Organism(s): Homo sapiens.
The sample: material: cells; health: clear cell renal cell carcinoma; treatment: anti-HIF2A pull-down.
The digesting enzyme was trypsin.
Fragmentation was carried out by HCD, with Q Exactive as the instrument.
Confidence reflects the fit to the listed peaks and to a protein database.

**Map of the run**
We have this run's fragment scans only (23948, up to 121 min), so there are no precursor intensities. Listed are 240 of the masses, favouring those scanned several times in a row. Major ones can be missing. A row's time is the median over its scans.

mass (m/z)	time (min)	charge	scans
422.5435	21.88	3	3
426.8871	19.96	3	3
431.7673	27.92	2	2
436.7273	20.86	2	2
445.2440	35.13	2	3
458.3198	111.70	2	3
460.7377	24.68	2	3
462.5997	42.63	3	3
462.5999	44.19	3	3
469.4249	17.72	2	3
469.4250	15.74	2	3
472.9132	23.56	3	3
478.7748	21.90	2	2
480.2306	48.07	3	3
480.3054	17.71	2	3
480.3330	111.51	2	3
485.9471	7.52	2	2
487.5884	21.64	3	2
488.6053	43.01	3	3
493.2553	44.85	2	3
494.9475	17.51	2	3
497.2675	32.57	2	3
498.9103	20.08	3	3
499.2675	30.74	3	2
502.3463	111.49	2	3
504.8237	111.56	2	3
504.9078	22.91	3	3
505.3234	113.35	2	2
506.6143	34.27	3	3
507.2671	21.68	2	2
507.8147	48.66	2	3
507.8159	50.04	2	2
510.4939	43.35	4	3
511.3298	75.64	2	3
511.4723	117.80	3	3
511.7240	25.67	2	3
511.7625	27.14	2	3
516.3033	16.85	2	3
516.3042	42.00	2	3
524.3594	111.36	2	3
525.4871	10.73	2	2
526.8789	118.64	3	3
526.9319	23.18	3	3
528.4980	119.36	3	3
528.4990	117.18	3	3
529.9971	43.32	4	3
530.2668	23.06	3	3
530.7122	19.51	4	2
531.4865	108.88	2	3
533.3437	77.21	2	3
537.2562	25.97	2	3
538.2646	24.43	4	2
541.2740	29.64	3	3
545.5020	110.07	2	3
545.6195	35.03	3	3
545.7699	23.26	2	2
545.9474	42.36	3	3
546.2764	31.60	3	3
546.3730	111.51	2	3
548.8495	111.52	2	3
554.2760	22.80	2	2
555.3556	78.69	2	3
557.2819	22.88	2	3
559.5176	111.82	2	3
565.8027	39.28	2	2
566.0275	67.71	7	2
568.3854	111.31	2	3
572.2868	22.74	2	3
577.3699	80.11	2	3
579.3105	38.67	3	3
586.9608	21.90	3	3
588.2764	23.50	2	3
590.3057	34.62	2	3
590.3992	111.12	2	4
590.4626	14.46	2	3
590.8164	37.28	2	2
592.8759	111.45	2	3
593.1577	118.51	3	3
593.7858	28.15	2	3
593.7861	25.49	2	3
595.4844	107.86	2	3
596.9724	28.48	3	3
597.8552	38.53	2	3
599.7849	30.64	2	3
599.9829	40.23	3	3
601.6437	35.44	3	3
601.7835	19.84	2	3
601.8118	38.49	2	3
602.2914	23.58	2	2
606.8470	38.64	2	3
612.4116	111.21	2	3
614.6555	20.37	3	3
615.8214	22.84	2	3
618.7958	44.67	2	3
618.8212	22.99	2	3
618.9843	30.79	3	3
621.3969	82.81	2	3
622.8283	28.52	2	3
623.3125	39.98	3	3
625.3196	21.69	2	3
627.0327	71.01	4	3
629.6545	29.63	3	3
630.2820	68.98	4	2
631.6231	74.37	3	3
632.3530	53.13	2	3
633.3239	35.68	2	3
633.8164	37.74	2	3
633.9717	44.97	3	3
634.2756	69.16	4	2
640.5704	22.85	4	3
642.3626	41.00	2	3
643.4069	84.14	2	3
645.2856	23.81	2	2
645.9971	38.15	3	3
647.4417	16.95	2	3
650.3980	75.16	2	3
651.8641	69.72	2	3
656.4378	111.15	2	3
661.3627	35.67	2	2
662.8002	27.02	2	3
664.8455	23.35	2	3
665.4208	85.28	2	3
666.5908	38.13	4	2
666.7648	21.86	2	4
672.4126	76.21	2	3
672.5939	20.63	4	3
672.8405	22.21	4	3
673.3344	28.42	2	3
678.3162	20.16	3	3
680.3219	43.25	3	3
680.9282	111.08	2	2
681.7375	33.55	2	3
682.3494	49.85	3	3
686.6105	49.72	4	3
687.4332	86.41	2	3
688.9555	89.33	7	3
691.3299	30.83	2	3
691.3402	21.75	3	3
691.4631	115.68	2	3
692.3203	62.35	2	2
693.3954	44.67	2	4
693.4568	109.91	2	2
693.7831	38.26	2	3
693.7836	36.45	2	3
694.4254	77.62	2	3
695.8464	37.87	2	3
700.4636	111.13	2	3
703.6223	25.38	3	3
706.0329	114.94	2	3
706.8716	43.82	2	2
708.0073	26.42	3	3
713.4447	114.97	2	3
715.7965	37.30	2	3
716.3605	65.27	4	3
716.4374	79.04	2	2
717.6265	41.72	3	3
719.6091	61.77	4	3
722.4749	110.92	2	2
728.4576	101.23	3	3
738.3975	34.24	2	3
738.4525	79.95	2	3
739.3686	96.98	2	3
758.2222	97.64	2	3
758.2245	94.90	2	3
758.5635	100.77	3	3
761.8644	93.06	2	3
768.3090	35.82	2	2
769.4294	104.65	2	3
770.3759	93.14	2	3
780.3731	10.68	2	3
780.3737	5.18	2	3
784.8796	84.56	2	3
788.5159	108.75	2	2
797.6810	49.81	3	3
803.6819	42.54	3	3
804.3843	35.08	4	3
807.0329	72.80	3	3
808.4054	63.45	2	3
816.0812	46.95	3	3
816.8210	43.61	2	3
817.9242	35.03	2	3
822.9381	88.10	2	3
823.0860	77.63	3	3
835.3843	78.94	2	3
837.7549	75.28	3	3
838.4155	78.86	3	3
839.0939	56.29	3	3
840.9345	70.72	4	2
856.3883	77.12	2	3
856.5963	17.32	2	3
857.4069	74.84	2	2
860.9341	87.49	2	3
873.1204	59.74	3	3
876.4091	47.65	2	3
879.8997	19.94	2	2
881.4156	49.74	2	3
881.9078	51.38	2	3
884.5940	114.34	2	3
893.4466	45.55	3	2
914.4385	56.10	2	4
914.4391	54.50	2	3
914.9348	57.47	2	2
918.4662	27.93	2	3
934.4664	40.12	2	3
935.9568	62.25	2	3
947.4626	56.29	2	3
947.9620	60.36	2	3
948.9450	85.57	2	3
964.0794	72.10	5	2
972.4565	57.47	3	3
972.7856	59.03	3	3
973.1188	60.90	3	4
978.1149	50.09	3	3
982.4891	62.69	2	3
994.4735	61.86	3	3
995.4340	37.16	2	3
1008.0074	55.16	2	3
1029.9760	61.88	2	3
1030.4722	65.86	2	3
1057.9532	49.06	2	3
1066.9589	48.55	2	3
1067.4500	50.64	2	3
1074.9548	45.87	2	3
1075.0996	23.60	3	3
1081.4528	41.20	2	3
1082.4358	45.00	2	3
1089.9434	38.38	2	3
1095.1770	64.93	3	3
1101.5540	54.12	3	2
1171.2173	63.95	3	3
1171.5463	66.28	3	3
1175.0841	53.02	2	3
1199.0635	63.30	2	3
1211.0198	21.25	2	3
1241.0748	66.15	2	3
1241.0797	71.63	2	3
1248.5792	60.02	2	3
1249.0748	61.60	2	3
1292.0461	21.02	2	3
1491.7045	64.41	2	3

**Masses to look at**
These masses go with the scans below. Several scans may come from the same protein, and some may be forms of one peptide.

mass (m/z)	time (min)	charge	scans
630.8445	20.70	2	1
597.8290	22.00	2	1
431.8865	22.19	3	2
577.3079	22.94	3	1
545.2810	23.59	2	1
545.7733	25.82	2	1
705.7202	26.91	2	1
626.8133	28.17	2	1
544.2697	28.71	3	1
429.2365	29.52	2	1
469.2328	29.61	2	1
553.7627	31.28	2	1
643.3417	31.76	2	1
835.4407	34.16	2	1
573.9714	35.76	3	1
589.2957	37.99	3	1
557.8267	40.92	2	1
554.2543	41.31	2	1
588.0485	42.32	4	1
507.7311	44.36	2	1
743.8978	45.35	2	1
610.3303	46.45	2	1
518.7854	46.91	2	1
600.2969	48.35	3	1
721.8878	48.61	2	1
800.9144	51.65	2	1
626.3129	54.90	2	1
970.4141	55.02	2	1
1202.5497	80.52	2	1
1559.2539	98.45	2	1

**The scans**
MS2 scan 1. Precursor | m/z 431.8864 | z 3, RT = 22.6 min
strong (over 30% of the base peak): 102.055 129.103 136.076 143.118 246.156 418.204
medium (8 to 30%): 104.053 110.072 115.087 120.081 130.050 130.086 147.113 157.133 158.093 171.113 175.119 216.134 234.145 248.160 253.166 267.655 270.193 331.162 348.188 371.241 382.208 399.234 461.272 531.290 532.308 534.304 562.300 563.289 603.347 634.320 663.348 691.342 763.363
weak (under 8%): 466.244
Annotated peaks: 175.119 is y1, 418.204 is y3, 531.290 is y4, 634.320 is b6, 763.363 is b7, 158.093 is y1-NH3, 102.055 is immonium E, 120.081 is immonium F
Leading candidate: INTSAFELNER
Estimated probability: 0.90
Alternatives: none in contention
Source protein: Titin (TTN, Q8WZ42)
Likely co-fragmented peptide: LREYEAALNSK, 3+, precursor 431.90. Ions: 147.113 is y1, 234.145 is y2, 270.193 is b2, 348.188 is y3, 399.234 is b3, 461.272 is y4, 532.308 is y5, 562.300 is b4, 603.347 is y6, 691.342 is b5

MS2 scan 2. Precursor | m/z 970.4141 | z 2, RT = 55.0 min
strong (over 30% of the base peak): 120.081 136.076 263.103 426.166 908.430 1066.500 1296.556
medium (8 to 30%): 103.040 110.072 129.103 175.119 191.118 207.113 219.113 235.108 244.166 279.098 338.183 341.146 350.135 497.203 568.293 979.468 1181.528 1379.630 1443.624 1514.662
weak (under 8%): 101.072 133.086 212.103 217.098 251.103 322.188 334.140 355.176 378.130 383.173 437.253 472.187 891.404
Annotated peaks: 175.119 is y1, 338.183 is y2, 437.253 is y3, 568.293 is y4, 908.430 is y7, 979.468 is y8, 1066.500 is y9, 1181.528 is y10, 1296.556 is y11, 1443.624 is y12, 1514.662 is y13, 263.103 is b2, 426.166 is b3, 497.203 is b4, 891.404 is y7-NH3, 235.108 is a2, 191.118 is int AF-CO, 212.103 is int PN, 219.113 is int AF, 251.103 is int DY-CO, 279.098 is int DY, 334.140 is int AFD, 341.146 is int PNE, 350.135 is int DYA, 378.130 is int FDD, 472.187 is int PNEM, 120.081 is immonium F, 136.076 is immonium Y
Leading candidate: FDYAFDDSAPNEMVYR
Estimated probability: 0.99
Alternatives: none in contention
Source protein: Kinesin-like protein KIF2A (KIF2A, O00139)

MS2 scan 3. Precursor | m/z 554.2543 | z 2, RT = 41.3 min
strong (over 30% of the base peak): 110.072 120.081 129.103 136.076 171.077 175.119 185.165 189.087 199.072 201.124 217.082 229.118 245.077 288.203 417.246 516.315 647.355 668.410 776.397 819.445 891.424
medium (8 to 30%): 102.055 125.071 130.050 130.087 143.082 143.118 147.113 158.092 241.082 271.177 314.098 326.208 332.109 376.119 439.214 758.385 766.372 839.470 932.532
Annotated peaks: 175.119 is y1, 288.203 is y2, 417.246 is y3, 516.315 is y4, 647.355 is y5, 776.397 is y6, 891.424 is y7, 217.082 is b2, 332.109 is b3, 158.092 is y1-NH3, 271.177 is y2-NH3, 758.385 is y6-H2O, 199.072 is b2-H2O, 314.098 is b3-H2O, 189.087 is a2, 201.124 is int VE-CO, 229.118 is int VE, 245.077 is int DE, 376.119 is int DEM, 102.055 is immonium E
Leading candidate: N(deam)TDEMVELR
Estimated probability: 0.98
Alternatives: none in contention
Source protein: Heterogeneous nuclear ribonucleoprotein K (HNRNPK, P61978)

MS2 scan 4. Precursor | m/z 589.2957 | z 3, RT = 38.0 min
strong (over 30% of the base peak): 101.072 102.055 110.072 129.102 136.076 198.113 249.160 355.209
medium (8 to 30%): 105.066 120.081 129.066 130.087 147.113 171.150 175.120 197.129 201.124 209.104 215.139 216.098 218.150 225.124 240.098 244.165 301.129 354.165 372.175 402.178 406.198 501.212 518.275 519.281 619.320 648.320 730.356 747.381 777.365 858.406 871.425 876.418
Annotated peaks: 147.113 is y1, 218.150 is y2, 355.209 is y3, 518.275 is y4, 619.320 is y5, 747.381 is y6, 876.418 is y7, 519.281 is b3, 648.320 is b4, 777.365 is b5, 129.102 is y1-H2O, 130.087 is y1-NH3, 201.124 is y2-NH3, 730.356 is y6-NH3, 858.406 is y7-H2O, 249.160 is a2, 209.104 is int HA, 301.129 is int YH, 354.165 is int K(glut)E-H2O, 372.175 is int K(glut)E, 402.178 is int TYH, 406.198 is int YK(glut), 101.072 is immonium Q, 102.055 is immonium E, 110.072 is immonium H, 136.076 is immonium Y
Leading candidate: LYK(glut)EELEQTYHAK
Estimated probability: 0.70
Alternatives: anything else 0.30
Source protein: Lamin-B1 (LMNB1, P20700), if the peptide is right

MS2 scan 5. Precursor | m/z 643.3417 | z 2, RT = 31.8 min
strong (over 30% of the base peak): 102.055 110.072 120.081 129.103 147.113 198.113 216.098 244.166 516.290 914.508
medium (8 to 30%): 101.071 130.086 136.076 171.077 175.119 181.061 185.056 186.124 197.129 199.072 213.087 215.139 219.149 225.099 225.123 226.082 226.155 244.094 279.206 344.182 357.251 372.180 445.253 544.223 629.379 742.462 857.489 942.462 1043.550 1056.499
Annotated peaks: 175.119 is y1, 445.253 is y4, 516.290 is y5, 629.379 is y6, 742.462 is y7, 857.489 is y8, 914.508 is y9, 1043.550 is y10, 372.180 is b2, 544.223 is b4, 215.139 is a1, 344.182 is a2, 101.071 is immonium Q, 102.055 is immonium E
Leading candidate: K(glut)EGDLIAAQAR
Estimated probability: 0.90
Alternatives: none in contention
Source protein: Prelamin-A/C (LMNA, P02545)

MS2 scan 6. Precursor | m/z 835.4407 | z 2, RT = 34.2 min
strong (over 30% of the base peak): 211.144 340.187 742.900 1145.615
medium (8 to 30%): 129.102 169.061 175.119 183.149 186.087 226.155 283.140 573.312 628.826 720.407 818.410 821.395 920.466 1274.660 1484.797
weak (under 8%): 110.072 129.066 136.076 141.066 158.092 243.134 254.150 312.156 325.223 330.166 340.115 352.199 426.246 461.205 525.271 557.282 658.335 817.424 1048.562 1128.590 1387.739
Annotated peaks: 175.119 is y1, 426.246 is y4, 557.282 is y5, 658.335 is y6, 821.395 is y7, 920.466 is y8, 1048.562 is y9, 1145.615 is y10, 573.312 is y10^2, 1274.660 is y11, 1387.739 is y12, 1484.797 is y13, 742.900 is y13^2, 186.087 is b2, 283.140 is b3, 525.271 is b5, 352.199 is y3-NH3, 1128.590 is y10-NH3, 628.826 is y11-H2O^2, 169.061 is b2-NH3, 158.092 is a2, 183.149 is int PL-CO, 211.144 is int PL, 226.155 is int PK, 243.134 is int LE, 325.223 is int PKV, 340.187 is int PLE, 136.076 is immonium Y
Leading candidate: GQPLEPKVYTMGPPR
Estimated probability: 0.99
Alternatives: none in contention

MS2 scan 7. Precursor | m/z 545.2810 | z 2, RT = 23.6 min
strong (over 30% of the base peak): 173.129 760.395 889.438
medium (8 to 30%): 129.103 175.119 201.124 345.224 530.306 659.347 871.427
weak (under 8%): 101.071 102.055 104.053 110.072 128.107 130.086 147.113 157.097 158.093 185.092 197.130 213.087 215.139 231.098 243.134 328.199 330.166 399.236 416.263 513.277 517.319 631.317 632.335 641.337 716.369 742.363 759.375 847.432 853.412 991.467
Annotated peaks: 175.119 is y1, 345.224 is y3, 416.263 is y4, 530.306 is y5, 659.347 is y6, 760.395 is y7, 889.438 is y8, 201.124 is b2, 330.166 is b3, 158.093 is y1-NH3, 328.199 is y3-NH3, 399.236 is y4-NH3, 513.277 is y5-NH3, 641.337 is y6-H2O, 871.427 is y8-H2O, 173.129 is a2, 213.087 is int ET-H2O, 215.139 is int LE-CO, 231.098 is int ET, 243.134 is int LE, 102.055 is immonium E
Leading candidate: SLETENAGLR
Estimated probability: 0.99
Alternatives: none in contention
Source protein: Prelamin-A/C (LMNA, P02545)

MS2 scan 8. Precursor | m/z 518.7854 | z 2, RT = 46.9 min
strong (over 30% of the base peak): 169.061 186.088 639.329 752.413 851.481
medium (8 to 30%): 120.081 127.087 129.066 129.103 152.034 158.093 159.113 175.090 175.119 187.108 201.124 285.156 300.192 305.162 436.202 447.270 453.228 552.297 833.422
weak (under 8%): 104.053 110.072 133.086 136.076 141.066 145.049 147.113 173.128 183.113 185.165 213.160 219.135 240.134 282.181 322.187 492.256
Annotated peaks: 175.119 is y1, 322.187 is y2, 453.228 is y3, 552.297 is y4, 639.329 is y5, 752.413 is y6, 851.481 is y7, 186.088 is b2, 285.156 is b3, 305.162 is y2-NH3, 436.202 is y3-NH3, 169.061 is b2-NH3, 158.093 is a2, 159.113 is int SV-CO, 173.128 is int LS-CO, 183.113 is int LS-H2O, 185.165 is int VL-CO, 187.108 is int SV, 201.124 is int LS, 213.160 is int VL, 282.181 is int VLS-H2O, 300.192 is int VLS, 104.053 is immonium M, 120.081 is immonium F
Leading candidate: GQVLSVMFR
Estimated probability: 0.99
Alternatives: none in contention
Source protein: Aryl hydrocarbon receptor nuclear translocator (ARNT, P27540)

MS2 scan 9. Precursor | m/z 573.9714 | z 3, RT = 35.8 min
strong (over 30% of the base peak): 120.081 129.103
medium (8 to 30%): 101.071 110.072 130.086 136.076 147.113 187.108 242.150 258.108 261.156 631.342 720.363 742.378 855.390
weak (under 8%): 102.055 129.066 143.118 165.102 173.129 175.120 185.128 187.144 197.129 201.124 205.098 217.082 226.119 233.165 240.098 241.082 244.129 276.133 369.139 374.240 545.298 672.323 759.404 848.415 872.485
Annotated peaks: 147.113 is y1, 261.156 is y2, 374.240 is y3, 631.342 is y5, 759.404 is y6, 872.485 is y7, 720.363 is b6, 848.415 is b7, 129.103 is y1-H2O, 130.086 is y1-NH3, 244.129 is y2-NH3, 742.378 is y6-NH3, 217.082 is int SE, 240.098 is int QE-H2O, 242.150 is int QL, 258.108 is int QE, 276.133 is int FQ, 101.071 is immonium Q, 102.055 is immonium E, 120.081 is immonium F
Leading candidate: KSEEVFQLQEQINK
Estimated probability: 0.99
Alternatives: none in contention
Source protein: Golgin subfamily B member 1 (GOLGB1, Q14789)

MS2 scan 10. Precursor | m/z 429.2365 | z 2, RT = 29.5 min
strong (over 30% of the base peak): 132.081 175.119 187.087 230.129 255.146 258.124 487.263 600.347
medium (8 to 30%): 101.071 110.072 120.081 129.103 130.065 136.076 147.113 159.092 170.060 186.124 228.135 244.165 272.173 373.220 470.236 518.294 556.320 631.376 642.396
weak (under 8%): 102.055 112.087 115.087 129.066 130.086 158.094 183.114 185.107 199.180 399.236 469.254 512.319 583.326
Annotated peaks: 175.119 is y1, 272.173 is y2, 373.220 is y3, 487.263 is y4, 600.347 is y5, 258.124 is b2, 158.094 is y1-NH3, 255.146 is y2-NH3, 469.254 is y4-H2O, 470.236 is y4-NH3, 583.326 is y5-NH3, 230.129 is a2, 228.135 is int IN, 112.087 is immonium R-NH3, 159.092 is immonium W
Leading candidate: AWINTPR
Estimated probability: 0.99
Alternatives: none in contention
Source protein: Thioredoxin-dependent peroxide reductase, mitochondrial (PRDX3, P30048) (or a close relative)

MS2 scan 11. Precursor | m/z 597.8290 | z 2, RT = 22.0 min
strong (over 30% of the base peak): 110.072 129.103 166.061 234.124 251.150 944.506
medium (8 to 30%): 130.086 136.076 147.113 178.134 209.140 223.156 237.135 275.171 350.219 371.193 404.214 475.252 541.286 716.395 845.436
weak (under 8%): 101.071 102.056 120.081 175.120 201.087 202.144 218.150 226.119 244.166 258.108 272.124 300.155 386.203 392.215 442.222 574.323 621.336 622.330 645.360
Annotated peaks: 147.113 is y1, 218.150 is y2, 275.171 is y3, 404.214 is y4, 475.252 is y5, 574.323 is y6, 645.360 is y7, 716.395 is y8, 845.436 is y9, 944.506 is y10, 541.286 is y11^2, 251.150 is b2, 350.219 is b3, 621.336 is b6, 129.103 is y1-H2O, 130.086 is y1-NH3, 386.203 is y4-H2O, 223.156 is a2, 201.087 is int EA, 209.140 is int HV-CO, 237.135 is int HV, 258.108 is int AEG, 272.124 is int EAA, 300.155 is int VEA, 371.193 is int VEAA, 102.056 is immonium E, 110.072 is immonium H
Leading candidate: LHVEAAVAEGAK
Estimated probability: 0.99
Alternatives: none in contention
Source protein: Serine/threonine-protein kinase N3 (PKN3, Q6P5Z2)

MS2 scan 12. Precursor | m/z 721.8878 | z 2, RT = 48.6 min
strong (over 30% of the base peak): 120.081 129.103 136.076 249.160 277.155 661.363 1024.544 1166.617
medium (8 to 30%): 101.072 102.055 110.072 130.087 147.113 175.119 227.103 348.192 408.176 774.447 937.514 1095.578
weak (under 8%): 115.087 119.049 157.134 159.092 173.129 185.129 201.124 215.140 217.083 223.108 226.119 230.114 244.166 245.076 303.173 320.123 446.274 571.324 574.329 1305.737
Annotated peaks: 175.119 is y1, 446.274 is y4, 574.329 is y5, 661.363 is y6, 774.447 is y7, 937.514 is y8, 1024.544 is y9, 1095.578 is y10, 1166.617 is y11, 277.155 is b2, 348.192 is b3, 249.160 is a2, 157.134 is int LA-CO, 173.129 is int IS-CO, 185.129 is int LA, 201.124 is int IS, 230.114 is int AAS, 101.072 is immonium Q, 136.076 is immonium Y
Leading candidate: YLAASYISQSLAR
Estimated probability: 0.99
Alternatives: none in contention
Source protein: Pleckstrin homology domain-containing family G member 2 (PLEKHG2, Q9H7P9)

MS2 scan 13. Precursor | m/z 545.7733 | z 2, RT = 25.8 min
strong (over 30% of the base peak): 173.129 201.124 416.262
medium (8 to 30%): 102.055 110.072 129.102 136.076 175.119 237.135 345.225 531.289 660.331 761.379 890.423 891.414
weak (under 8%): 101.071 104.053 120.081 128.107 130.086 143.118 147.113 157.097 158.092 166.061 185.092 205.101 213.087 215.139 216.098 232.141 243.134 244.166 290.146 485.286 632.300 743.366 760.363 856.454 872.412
Against scan 7, this peptide measures about 0.98 Da heavier. Recurring here: that scan's b2, y1, y3 and y4. Moved by the same mass: that scan's y5 to 531.289, y6 to 660.331, y7 to 761.379, y8 to 890.423.
Annotated peaks: 175.119 is y1, 345.225 is y3, 416.262 is y4, 531.289 is y5, 660.331 is y6, 761.379 is y7, 890.423 is y8, 201.124 is b2, 158.092 is y1-NH3, 743.366 is y7-H2O, 872.412 is y8-H2O, 173.129 is a2, 215.139 is int LE-CO, 243.134 is int LE, 102.055 is immonium E
Leading candidate: SLETEN(deam)AGLR
Estimated probability: 0.99
Alternatives: none in contention
Source protein: Prelamin-A/C (LMNA, P02545)

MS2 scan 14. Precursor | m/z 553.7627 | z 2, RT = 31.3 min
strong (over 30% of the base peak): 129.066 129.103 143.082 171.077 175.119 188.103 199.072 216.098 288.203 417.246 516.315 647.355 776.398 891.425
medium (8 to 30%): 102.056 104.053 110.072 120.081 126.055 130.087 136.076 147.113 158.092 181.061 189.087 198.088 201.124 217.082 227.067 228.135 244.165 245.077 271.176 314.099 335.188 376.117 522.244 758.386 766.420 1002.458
Relative to scan 3, this peptide measures about 0.98 Da lighter. The peaks in common include that scan's y1, y2, y3, y4, y5, y6 and y7. Moved by the same mass: that scan's b2 to 216.098.
Annotated peaks: 175.119 is y1, 288.203 is y2, 417.246 is y3, 516.315 is y4, 647.355 is y5, 776.398 is y6, 891.425 is y7, 216.098 is b2, 158.092 is y1-NH3, 271.176 is y2-NH3, 758.386 is y6-H2O, 198.088 is b2-H2O, 199.072 is b2-NH3, 314.099 is b3-NH3, 188.103 is a2, 189.087 is int TD-CO, 217.082 is int TD, 227.067 is int DE-H2O, 245.077 is int DE, 376.117 is int DEM, 102.056 is immonium E, 104.053 is immonium M
Leading candidate: NTDEMVELR
Estimated probability: 0.99
Alternatives: none in contention
Source protein: Heterogeneous nuclear ribonucleoprotein K (HNRNPK, P61978)

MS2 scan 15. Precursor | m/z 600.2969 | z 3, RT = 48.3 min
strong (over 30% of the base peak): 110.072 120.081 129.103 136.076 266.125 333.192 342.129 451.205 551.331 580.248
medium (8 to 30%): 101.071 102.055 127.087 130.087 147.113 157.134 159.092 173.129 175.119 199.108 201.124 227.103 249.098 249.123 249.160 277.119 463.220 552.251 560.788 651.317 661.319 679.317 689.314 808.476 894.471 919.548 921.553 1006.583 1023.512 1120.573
Annotated peaks: 147.113 is y1, 333.192 is y2, 894.471 is y7, 1023.512 is y8, 1120.573 is y9, 560.788 is y9^2, 266.125 is b2, 451.205 is b4, 580.248 is b5, 679.317 is b6, 129.103 is y1-H2O, 130.087 is y1-NH3, 249.098 is b2-NH3, 552.251 is a5, 651.317 is a6, 199.108 is int PE-CO, 227.103 is int PE, 342.129 is int PED, 463.220 is int DSFL, 689.314 is int PEDSFL, 101.071 is immonium Q, 102.055 is immonium E, 110.072 is immonium H, 120.081 is immonium F, 159.092 is immonium W
Leading candidate: HQGQEVPEDSFLVWK
Estimated probability: 0.99
Alternatives: none in contention

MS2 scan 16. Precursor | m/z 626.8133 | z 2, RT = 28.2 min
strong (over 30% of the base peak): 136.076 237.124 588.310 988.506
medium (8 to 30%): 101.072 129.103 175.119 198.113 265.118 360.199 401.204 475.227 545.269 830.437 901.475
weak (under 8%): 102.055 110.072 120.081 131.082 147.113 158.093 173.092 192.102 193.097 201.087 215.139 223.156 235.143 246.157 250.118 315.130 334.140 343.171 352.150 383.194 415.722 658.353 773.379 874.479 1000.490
Annotated peaks: 175.119 is y1, 246.157 is y2, 360.199 is y3, 475.227 is y4, 588.310 is y5, 830.437 is y6, 415.722 is y6^2, 901.475 is y7, 988.506 is y8, 265.118 is b2, 352.150 is b3, 158.093 is y1-NH3, 343.171 is y3-NH3, 334.140 is b3-H2O, 237.124 is a2, 383.194 is int SAK(glut)-H2O, 401.204 is int SAK(glut), 136.076 is immonium Y
Leading candidate: TYSAK(glut)LDNAR
Estimated probability: 0.90
Alternatives: none in contention
Source protein: Prelamin-A/C (LMNA, P02545)

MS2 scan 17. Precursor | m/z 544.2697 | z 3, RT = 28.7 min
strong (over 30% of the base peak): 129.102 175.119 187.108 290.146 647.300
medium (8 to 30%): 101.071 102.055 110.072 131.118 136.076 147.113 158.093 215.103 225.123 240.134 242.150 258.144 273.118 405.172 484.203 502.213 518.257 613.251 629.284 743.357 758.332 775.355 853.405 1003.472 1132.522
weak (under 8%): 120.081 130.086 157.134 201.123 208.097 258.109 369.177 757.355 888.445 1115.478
Annotated peaks: 175.119 is y1, 290.146 is y2, 405.172 is y3, 518.257 is y4, 647.300 is y5, 775.355 is y6, 888.445 is y7, 1003.472 is y8, 1132.522 is y9, 242.150 is b2, 743.357 is b6, 158.093 is y1-NH3, 273.118 is y2-NH3, 629.284 is y5-H2O, 757.355 is y6-H2O, 758.332 is y6-NH3, 1115.478 is y9-NH3, 225.123 is b2-NH3, 240.134 is int EK-H2O, 258.109 is int QE, 258.144 is int EK, 502.213 is int EKED, 101.071 is immonium Q, 102.055 is immonium E
Leading candidate: LQEKEDLQELN(deam)DR
Estimated probability: 0.99
Alternatives: none in contention
Source protein: Prelamin-A/C (LMNA, P02545)

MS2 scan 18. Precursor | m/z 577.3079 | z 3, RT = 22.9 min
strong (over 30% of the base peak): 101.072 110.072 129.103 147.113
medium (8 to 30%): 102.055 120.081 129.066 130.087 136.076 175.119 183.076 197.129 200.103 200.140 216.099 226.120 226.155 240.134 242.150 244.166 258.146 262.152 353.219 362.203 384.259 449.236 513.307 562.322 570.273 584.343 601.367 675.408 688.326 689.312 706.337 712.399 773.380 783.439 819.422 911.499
Annotated peaks: 147.113 is y1, 362.203 is y3, 449.236 is y4, 706.337 is y6, 819.422 is y7, 200.140 is b2, 384.259 is b4, 513.307 is b5, 584.343 is b6, 712.399 is b7, 783.439 is b8, 911.499 is b9, 129.103 is y1-H2O, 130.087 is y1-NH3, 258.146 is y2-NH3, 688.326 is y6-H2O, 689.312 is y6-NH3, 101.072 is immonium Q, 102.055 is immonium E
Leading candidate: KALAEAQAQLQESSQK
Estimated probability: 0.99
Alternatives: none in contention
Source protein: Serine/threonine-protein kinase N3 (PKN3, Q6P5Z2)

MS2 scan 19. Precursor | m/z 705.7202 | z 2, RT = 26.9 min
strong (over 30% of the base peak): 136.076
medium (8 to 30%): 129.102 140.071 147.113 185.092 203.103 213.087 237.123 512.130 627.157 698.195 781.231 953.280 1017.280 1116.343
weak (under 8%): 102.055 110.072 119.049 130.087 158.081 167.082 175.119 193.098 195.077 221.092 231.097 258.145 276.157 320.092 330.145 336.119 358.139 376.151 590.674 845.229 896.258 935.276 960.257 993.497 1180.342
Annotated peaks: no assignments
Leading candidate: no confident match

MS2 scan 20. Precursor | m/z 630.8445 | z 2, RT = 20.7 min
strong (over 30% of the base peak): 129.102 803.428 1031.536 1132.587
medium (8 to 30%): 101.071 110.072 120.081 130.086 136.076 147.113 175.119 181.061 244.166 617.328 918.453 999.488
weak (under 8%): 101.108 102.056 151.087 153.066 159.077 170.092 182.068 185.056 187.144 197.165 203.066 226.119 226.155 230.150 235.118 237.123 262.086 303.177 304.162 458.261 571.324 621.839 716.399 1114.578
Annotated peaks: 175.119 is y1, 304.162 is y2, 617.328 is y4, 716.399 is y5, 803.428 is y6, 918.453 is y7, 1031.536 is y8, 1132.587 is y9, 230.150 is b2, 458.261 is b4, 1114.578 is y9-H2O, 101.108 is a1, 621.839 is parent-H2O^2, 102.056 is immonium E
Leading candidate: KTLDSVAK(glut)ER
Estimated probability: 0.90
Alternatives: none in contention
Source protein: Prelamin-A/C (LMNA, P02545)

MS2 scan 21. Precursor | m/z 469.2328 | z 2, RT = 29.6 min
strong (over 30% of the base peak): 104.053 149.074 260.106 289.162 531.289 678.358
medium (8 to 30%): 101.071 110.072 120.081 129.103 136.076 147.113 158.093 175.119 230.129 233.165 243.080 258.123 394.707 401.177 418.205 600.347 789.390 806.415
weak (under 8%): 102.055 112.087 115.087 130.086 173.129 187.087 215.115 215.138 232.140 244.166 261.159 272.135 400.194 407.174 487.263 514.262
Annotated peaks: 175.119 is y1, 232.140 is y2, 289.162 is y3, 418.205 is y4, 531.289 is y5, 678.358 is y6, 806.415 is y7, 260.106 is b2, 407.174 is b3, 158.093 is y1-NH3, 215.115 is y2-NH3, 272.135 is y3-NH3, 400.194 is y4-H2O, 401.177 is y4-NH3, 514.262 is y5-NH3, 789.390 is y7-NH3, 394.707 is y7-H2O^2, 243.080 is b2-NH3, 233.165 is int FI-CO, 261.159 is int FI, 101.071 is immonium Q, 102.055 is immonium E, 104.053 is immonium M, 112.087 is immonium R-NH3, 120.081 is immonium F
Leading candidate: MQFIEGGR
Estimated probability: 0.99
Alternatives: none in contention
Source protein: Protein transport protein Sec24C (SEC24C, P53992) (or a close relative)

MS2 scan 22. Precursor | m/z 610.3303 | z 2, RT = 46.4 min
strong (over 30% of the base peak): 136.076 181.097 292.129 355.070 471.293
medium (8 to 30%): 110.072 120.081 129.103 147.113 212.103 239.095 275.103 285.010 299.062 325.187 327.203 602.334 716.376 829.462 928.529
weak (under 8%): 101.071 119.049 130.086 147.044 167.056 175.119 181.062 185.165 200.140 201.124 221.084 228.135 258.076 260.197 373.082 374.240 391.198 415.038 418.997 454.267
Annotated peaks: 147.113 is y1, 260.197 is y2, 829.462 is y7, 928.529 is y8, 292.129 is b2, 391.198 is b3, 129.103 is y1-H2O, 130.086 is y1-NH3, 275.103 is b2-NH3, 101.071 is a1, 110.072 is immonium H, 136.076 is immonium Y
Leading candidate: QYVAHIM(ox)TLK
Estimated probability: 0.90
Alternatives: none in contention
Source protein: Intermembrane lipid transfer protein VPS13C (VPS13C, Q709C8)

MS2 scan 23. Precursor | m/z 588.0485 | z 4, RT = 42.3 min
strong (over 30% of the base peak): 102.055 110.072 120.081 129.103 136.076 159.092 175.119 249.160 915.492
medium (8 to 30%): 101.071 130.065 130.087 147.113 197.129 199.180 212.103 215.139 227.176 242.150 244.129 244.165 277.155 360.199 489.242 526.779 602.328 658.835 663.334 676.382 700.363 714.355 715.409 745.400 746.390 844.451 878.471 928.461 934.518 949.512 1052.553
Annotated peaks: 175.119 is y1, 360.199 is y3, 489.242 is y4, 602.328 is y5, 844.451 is y6, 915.492 is y7, 1052.553 is y8, 526.779 is y8^2, 658.835 is y10^2, 277.155 is b2, 663.334 is b5, 714.355 is y11-NH3^2, 249.160 is a2, 101.071 is immonium Q, 102.055 is immonium E, 110.072 is immonium H, 136.076 is immonium Y
Leading candidate: LYKEELEQTYHAK(glut)LENAR
Estimated probability: 0.90
Alternatives: none in contention
Source protein: Lamin-B1 (LMNB1, P20700)

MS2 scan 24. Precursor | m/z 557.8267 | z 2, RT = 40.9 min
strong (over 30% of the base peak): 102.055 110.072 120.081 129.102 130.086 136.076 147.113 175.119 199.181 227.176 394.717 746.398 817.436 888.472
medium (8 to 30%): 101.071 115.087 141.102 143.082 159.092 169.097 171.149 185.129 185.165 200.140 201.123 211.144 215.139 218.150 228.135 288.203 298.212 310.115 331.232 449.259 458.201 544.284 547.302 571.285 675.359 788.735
Annotated peaks: 175.119 is y1, 288.203 is y2, 547.302 is y4, 675.359 is y5, 746.398 is y6, 817.436 is y7, 888.472 is y8, 227.176 is b2, 298.212 is b3, 199.181 is a2, 101.071 is immonium Q
Leading candidate: LLAAAQQMLR
Estimated probability: 0.99
Alternatives: none in contention
Source protein: Serine/threonine-protein kinase N3 (PKN3, Q6P5Z2)

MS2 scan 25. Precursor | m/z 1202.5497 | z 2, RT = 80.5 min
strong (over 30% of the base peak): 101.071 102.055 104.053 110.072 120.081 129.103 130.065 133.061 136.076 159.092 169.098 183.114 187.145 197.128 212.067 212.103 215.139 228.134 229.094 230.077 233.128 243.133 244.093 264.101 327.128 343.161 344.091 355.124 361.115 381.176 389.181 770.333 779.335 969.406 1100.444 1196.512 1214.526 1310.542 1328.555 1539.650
Annotated peaks: 264.101 is y2, 969.406 is b8, 1100.444 is b9, 1328.555 is b11, 779.335 is b13^2, 361.115 is y3-H2O, 355.124 is b3-H2O, 1196.512 is b10-NH3, 1310.542 is b11-H2O, 1539.650 is b13-H2O, 770.333 is b13-H2O^2, 102.055 is a1, 343.161 is int LN(deam)N, 101.071 is immonium Q, 104.053 is immonium M, 110.072 is immonium H
Leading candidate: EENLSMHQMLDQTLLELN(deam)NM
Estimated probability: 0.75
Alternatives: EENLSMHQMLDQTLLELNNM at M+1 0.10; anything else 0.15
Source protein: Isoform 3 of Tropomyosin alpha-1 chain (TPM1, P09493-3) (or a close relative)

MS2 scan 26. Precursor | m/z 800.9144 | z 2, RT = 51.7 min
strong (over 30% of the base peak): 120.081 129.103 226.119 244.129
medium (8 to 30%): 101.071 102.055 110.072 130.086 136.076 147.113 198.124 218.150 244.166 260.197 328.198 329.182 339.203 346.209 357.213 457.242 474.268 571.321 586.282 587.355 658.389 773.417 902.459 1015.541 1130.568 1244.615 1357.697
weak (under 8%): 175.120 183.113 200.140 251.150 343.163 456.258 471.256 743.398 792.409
Annotated peaks: 147.113 is y1, 218.150 is y2, 346.209 is y3, 474.268 is y4, 587.355 is y5, 658.389 is y6, 773.417 is y7, 902.459 is y8, 1015.541 is y9, 1130.568 is y10, 1244.615 is y11, 1357.697 is y12, 743.398 is y13^2, 244.129 is b2, 357.213 is b3, 471.256 is b4, 586.282 is b5, 129.103 is y1-H2O, 130.086 is y1-NH3, 200.140 is y2-H2O, 328.198 is y3-H2O, 329.182 is y3-NH3, 456.258 is y4-H2O, 457.242 is y4-NH3, 226.119 is b2-H2O, 339.203 is b3-H2O, 343.163 is int LND, 101.071 is immonium Q, 102.055 is immonium E
Leading candidate: N(deam)KLNDLEDALQQAK
Estimated probability: 0.99
Alternatives: none in contention
Source protein: Keratin, type II cytoskeletal 1 (KRT1, P04264) (or a close relative), a common contaminant

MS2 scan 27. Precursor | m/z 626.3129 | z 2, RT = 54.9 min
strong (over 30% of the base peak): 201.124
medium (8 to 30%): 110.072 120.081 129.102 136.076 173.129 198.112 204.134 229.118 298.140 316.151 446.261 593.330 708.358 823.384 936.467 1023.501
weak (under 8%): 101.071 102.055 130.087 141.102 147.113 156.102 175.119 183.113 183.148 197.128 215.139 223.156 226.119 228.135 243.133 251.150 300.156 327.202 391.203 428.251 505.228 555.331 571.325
Annotated peaks: 147.113 is y1, 204.134 is y2, 446.261 is y3, 593.330 is y4, 708.358 is y5, 823.384 is y6, 936.467 is y7, 1023.501 is y8, 229.118 is b2, 316.151 is b3, 129.102 is y1-H2O, 130.087 is y1-NH3, 428.251 is y3-H2O, 298.140 is b3-H2O, 201.124 is a2, 300.156 is int K(glut)G, 505.228 is int DFK(glut), 120.081 is immonium F
Leading candidate: DLSLDDFK(glut)GK
Estimated probability: 0.90
Alternatives: none in contention
Source protein: Thioredoxin-dependent peroxide reductase, mitochondrial (PRDX3, P30048)

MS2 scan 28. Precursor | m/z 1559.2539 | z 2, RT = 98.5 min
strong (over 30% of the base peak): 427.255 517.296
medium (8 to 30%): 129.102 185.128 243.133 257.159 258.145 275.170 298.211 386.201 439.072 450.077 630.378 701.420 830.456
Annotated peaks: 275.170 is y2, 517.296 is y4, 630.378 is y5, 701.420 is y6, 830.456 is y7, 185.128 is b2, 298.211 is b3, 427.255 is b4, 129.102 is y1-H2O, 257.159 is y2-H2O, 258.145 is y2-NH3, 386.201 is y3-H2O, 243.133 is int LE
Leading candidate: ALLEMTEEVDYDVDSYATQLEAILEQK at M+1
Estimated probability: 0.90
Alternatives: none in contention
Source protein: Kinesin-like protein KIF2A (KIF2A, O00139)

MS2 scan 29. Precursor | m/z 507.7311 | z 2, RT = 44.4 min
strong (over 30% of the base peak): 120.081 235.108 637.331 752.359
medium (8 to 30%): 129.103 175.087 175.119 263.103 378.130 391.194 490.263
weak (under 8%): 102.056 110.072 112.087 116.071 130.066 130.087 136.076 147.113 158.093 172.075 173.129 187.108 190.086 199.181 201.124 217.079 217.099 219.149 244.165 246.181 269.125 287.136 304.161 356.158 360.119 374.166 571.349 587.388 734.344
Annotated peaks: 175.119 is y1, 304.161 is y2, 391.194 is y3, 490.263 is y4, 637.331 is y5, 752.359 is y6, 263.103 is b2, 378.130 is b3, 158.093 is y1-NH3, 287.136 is y2-NH3, 374.166 is y3-NH3, 734.344 is y6-H2O, 360.119 is b3-H2O, 235.108 is a2, 187.108 is int VS, 102.056 is immonium E, 112.087 is immonium R-NH3, 120.081 is immonium F
Leading candidate: DFDFVSER
Estimated probability: 0.99
Alternatives: none in contention
Source protein: Serine/threonine-protein kinase N3 (PKN3, Q6P5Z2)

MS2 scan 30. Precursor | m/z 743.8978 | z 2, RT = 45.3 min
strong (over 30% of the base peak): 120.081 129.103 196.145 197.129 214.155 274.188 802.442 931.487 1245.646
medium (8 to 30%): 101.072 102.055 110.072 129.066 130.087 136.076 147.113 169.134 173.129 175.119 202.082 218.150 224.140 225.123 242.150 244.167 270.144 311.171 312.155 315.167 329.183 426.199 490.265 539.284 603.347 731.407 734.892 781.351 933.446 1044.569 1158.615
Annotated peaks: 175.119 is y1, 274.188 is y2, 490.265 is y4, 603.347 is y5, 731.407 is y6, 802.442 is y7, 931.487 is y8, 1044.569 is y9, 1158.615 is y10, 1245.646 is y11, 242.150 is b2, 329.183 is b3, 224.140 is b2-H2O, 225.123 is b2-NH3, 311.171 is b3-H2O, 312.155 is b3-NH3, 426.199 is b4-NH3, 539.284 is b5-NH3, 101.072 is a1, 214.155 is a2, 734.892 is parent-H2O^2, 202.082 is int SN, 315.167 is int ISN, 102.055 is immonium E
Leading candidate: QISNLEAQITDVR
Estimated probability: 0.99
Alternatives: none in contention
Source protein: Keratin, type I cytoskeletal 9 (KRT9, P35527) (or a close relative), a common contaminant

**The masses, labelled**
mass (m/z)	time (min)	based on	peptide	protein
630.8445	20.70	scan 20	KTLDSVAK(glut)ER	LMNA
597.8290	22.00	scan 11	LHVEAAVAEGAK	PKN3
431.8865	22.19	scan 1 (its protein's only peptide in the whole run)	INTSAFELNER	TTN (rests on one peptide)
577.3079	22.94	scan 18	KALAEAQAQLQESSQK	PKN3
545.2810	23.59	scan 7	SLETENAGLR	LMNA
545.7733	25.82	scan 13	SLETEN(deam)AGLR	LMNA
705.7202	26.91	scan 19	unlabelled	-
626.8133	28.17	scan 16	TYSAK(glut)LDNAR	LMNA
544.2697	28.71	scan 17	LQEKEDLQELN(deam)DR	LMNA
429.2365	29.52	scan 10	AWINTPR	PRDX3 (or a close relative)
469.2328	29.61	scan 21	MQFIEGGR	SEC24C (or a close relative)
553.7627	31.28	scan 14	NTDEMVELR	HNRNPK
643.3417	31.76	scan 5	K(glut)EGDLIAAQAR	LMNA
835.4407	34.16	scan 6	GQPLEPKVYTMGPPR	-
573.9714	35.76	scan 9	KSEEVFQLQEQINK	GOLGB1
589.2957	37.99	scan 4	LYK(glut)EELEQTYHAK (uncertain)	LMNB1, if the peptide is right
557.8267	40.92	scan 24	LLAAAQQMLR	PKN3
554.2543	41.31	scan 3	N(deam)TDEMVELR	HNRNPK
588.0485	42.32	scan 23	LYKEELEQTYHAK(glut)LENAR	LMNB1
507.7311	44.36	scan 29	DFDFVSER	PKN3
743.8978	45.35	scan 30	QISNLEAQITDVR	KRT9 (or a close relative), a contaminant
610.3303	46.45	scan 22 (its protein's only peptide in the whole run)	QYVAHIM(ox)TLK	VPS13C (rests on one peptide)
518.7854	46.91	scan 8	GQVLSVMFR	ARNT
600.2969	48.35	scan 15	HQGQEVPEDSFLVWK	-
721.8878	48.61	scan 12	YLAASYISQSLAR	PLEKHG2
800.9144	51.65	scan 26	N(deam)KLNDLEDALQQAK	KRT1 (or a close relative), a contaminant
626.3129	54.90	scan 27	DLSLDDFK(glut)GK	PRDX3
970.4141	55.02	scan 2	FDYAFDDSAPNEMVYR	KIF2A
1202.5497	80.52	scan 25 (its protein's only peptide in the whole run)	EENLSMHQMLDQTLLELN(deam)NM (modification uncertain)	TPM1 (or a close relative) (rests on one peptide)
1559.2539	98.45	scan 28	ALLEMTEEVDYDVDSYATQLEAILEQK at M+1	KIF2A

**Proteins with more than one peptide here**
- Scans 2 and 28: 2 peptides of Kinesin-like protein KIF2A (KIF2A, O00139). These scans cover residues 276-291 and 644-670 of its 706 residues.
- Scans 5, 7, 13, 16, 17 and 20: 5 peptides of Prelamin-A/C (LMNA, P02545). These scans cover residues 29-41, 51-60, 90-99, 123-133 and 266-275 of its 664 residues.
- Scans 10 and 27: 2 peptides of Thioredoxin-dependent peroxide reductase, mitochondrial (PRDX3, P30048). These scans cover residues 84-93 and 142-148 of its 256 residues. 1 of the peptides could also come from a close relative.
- Scans 11, 18, 24 and 29: 4 peptides of Serine/threonine-protein kinase N3 (PKN3, Q6P5Z2). These scans cover residues 141-150, 187-198, 213-228 and 878-885 of its 889 residues.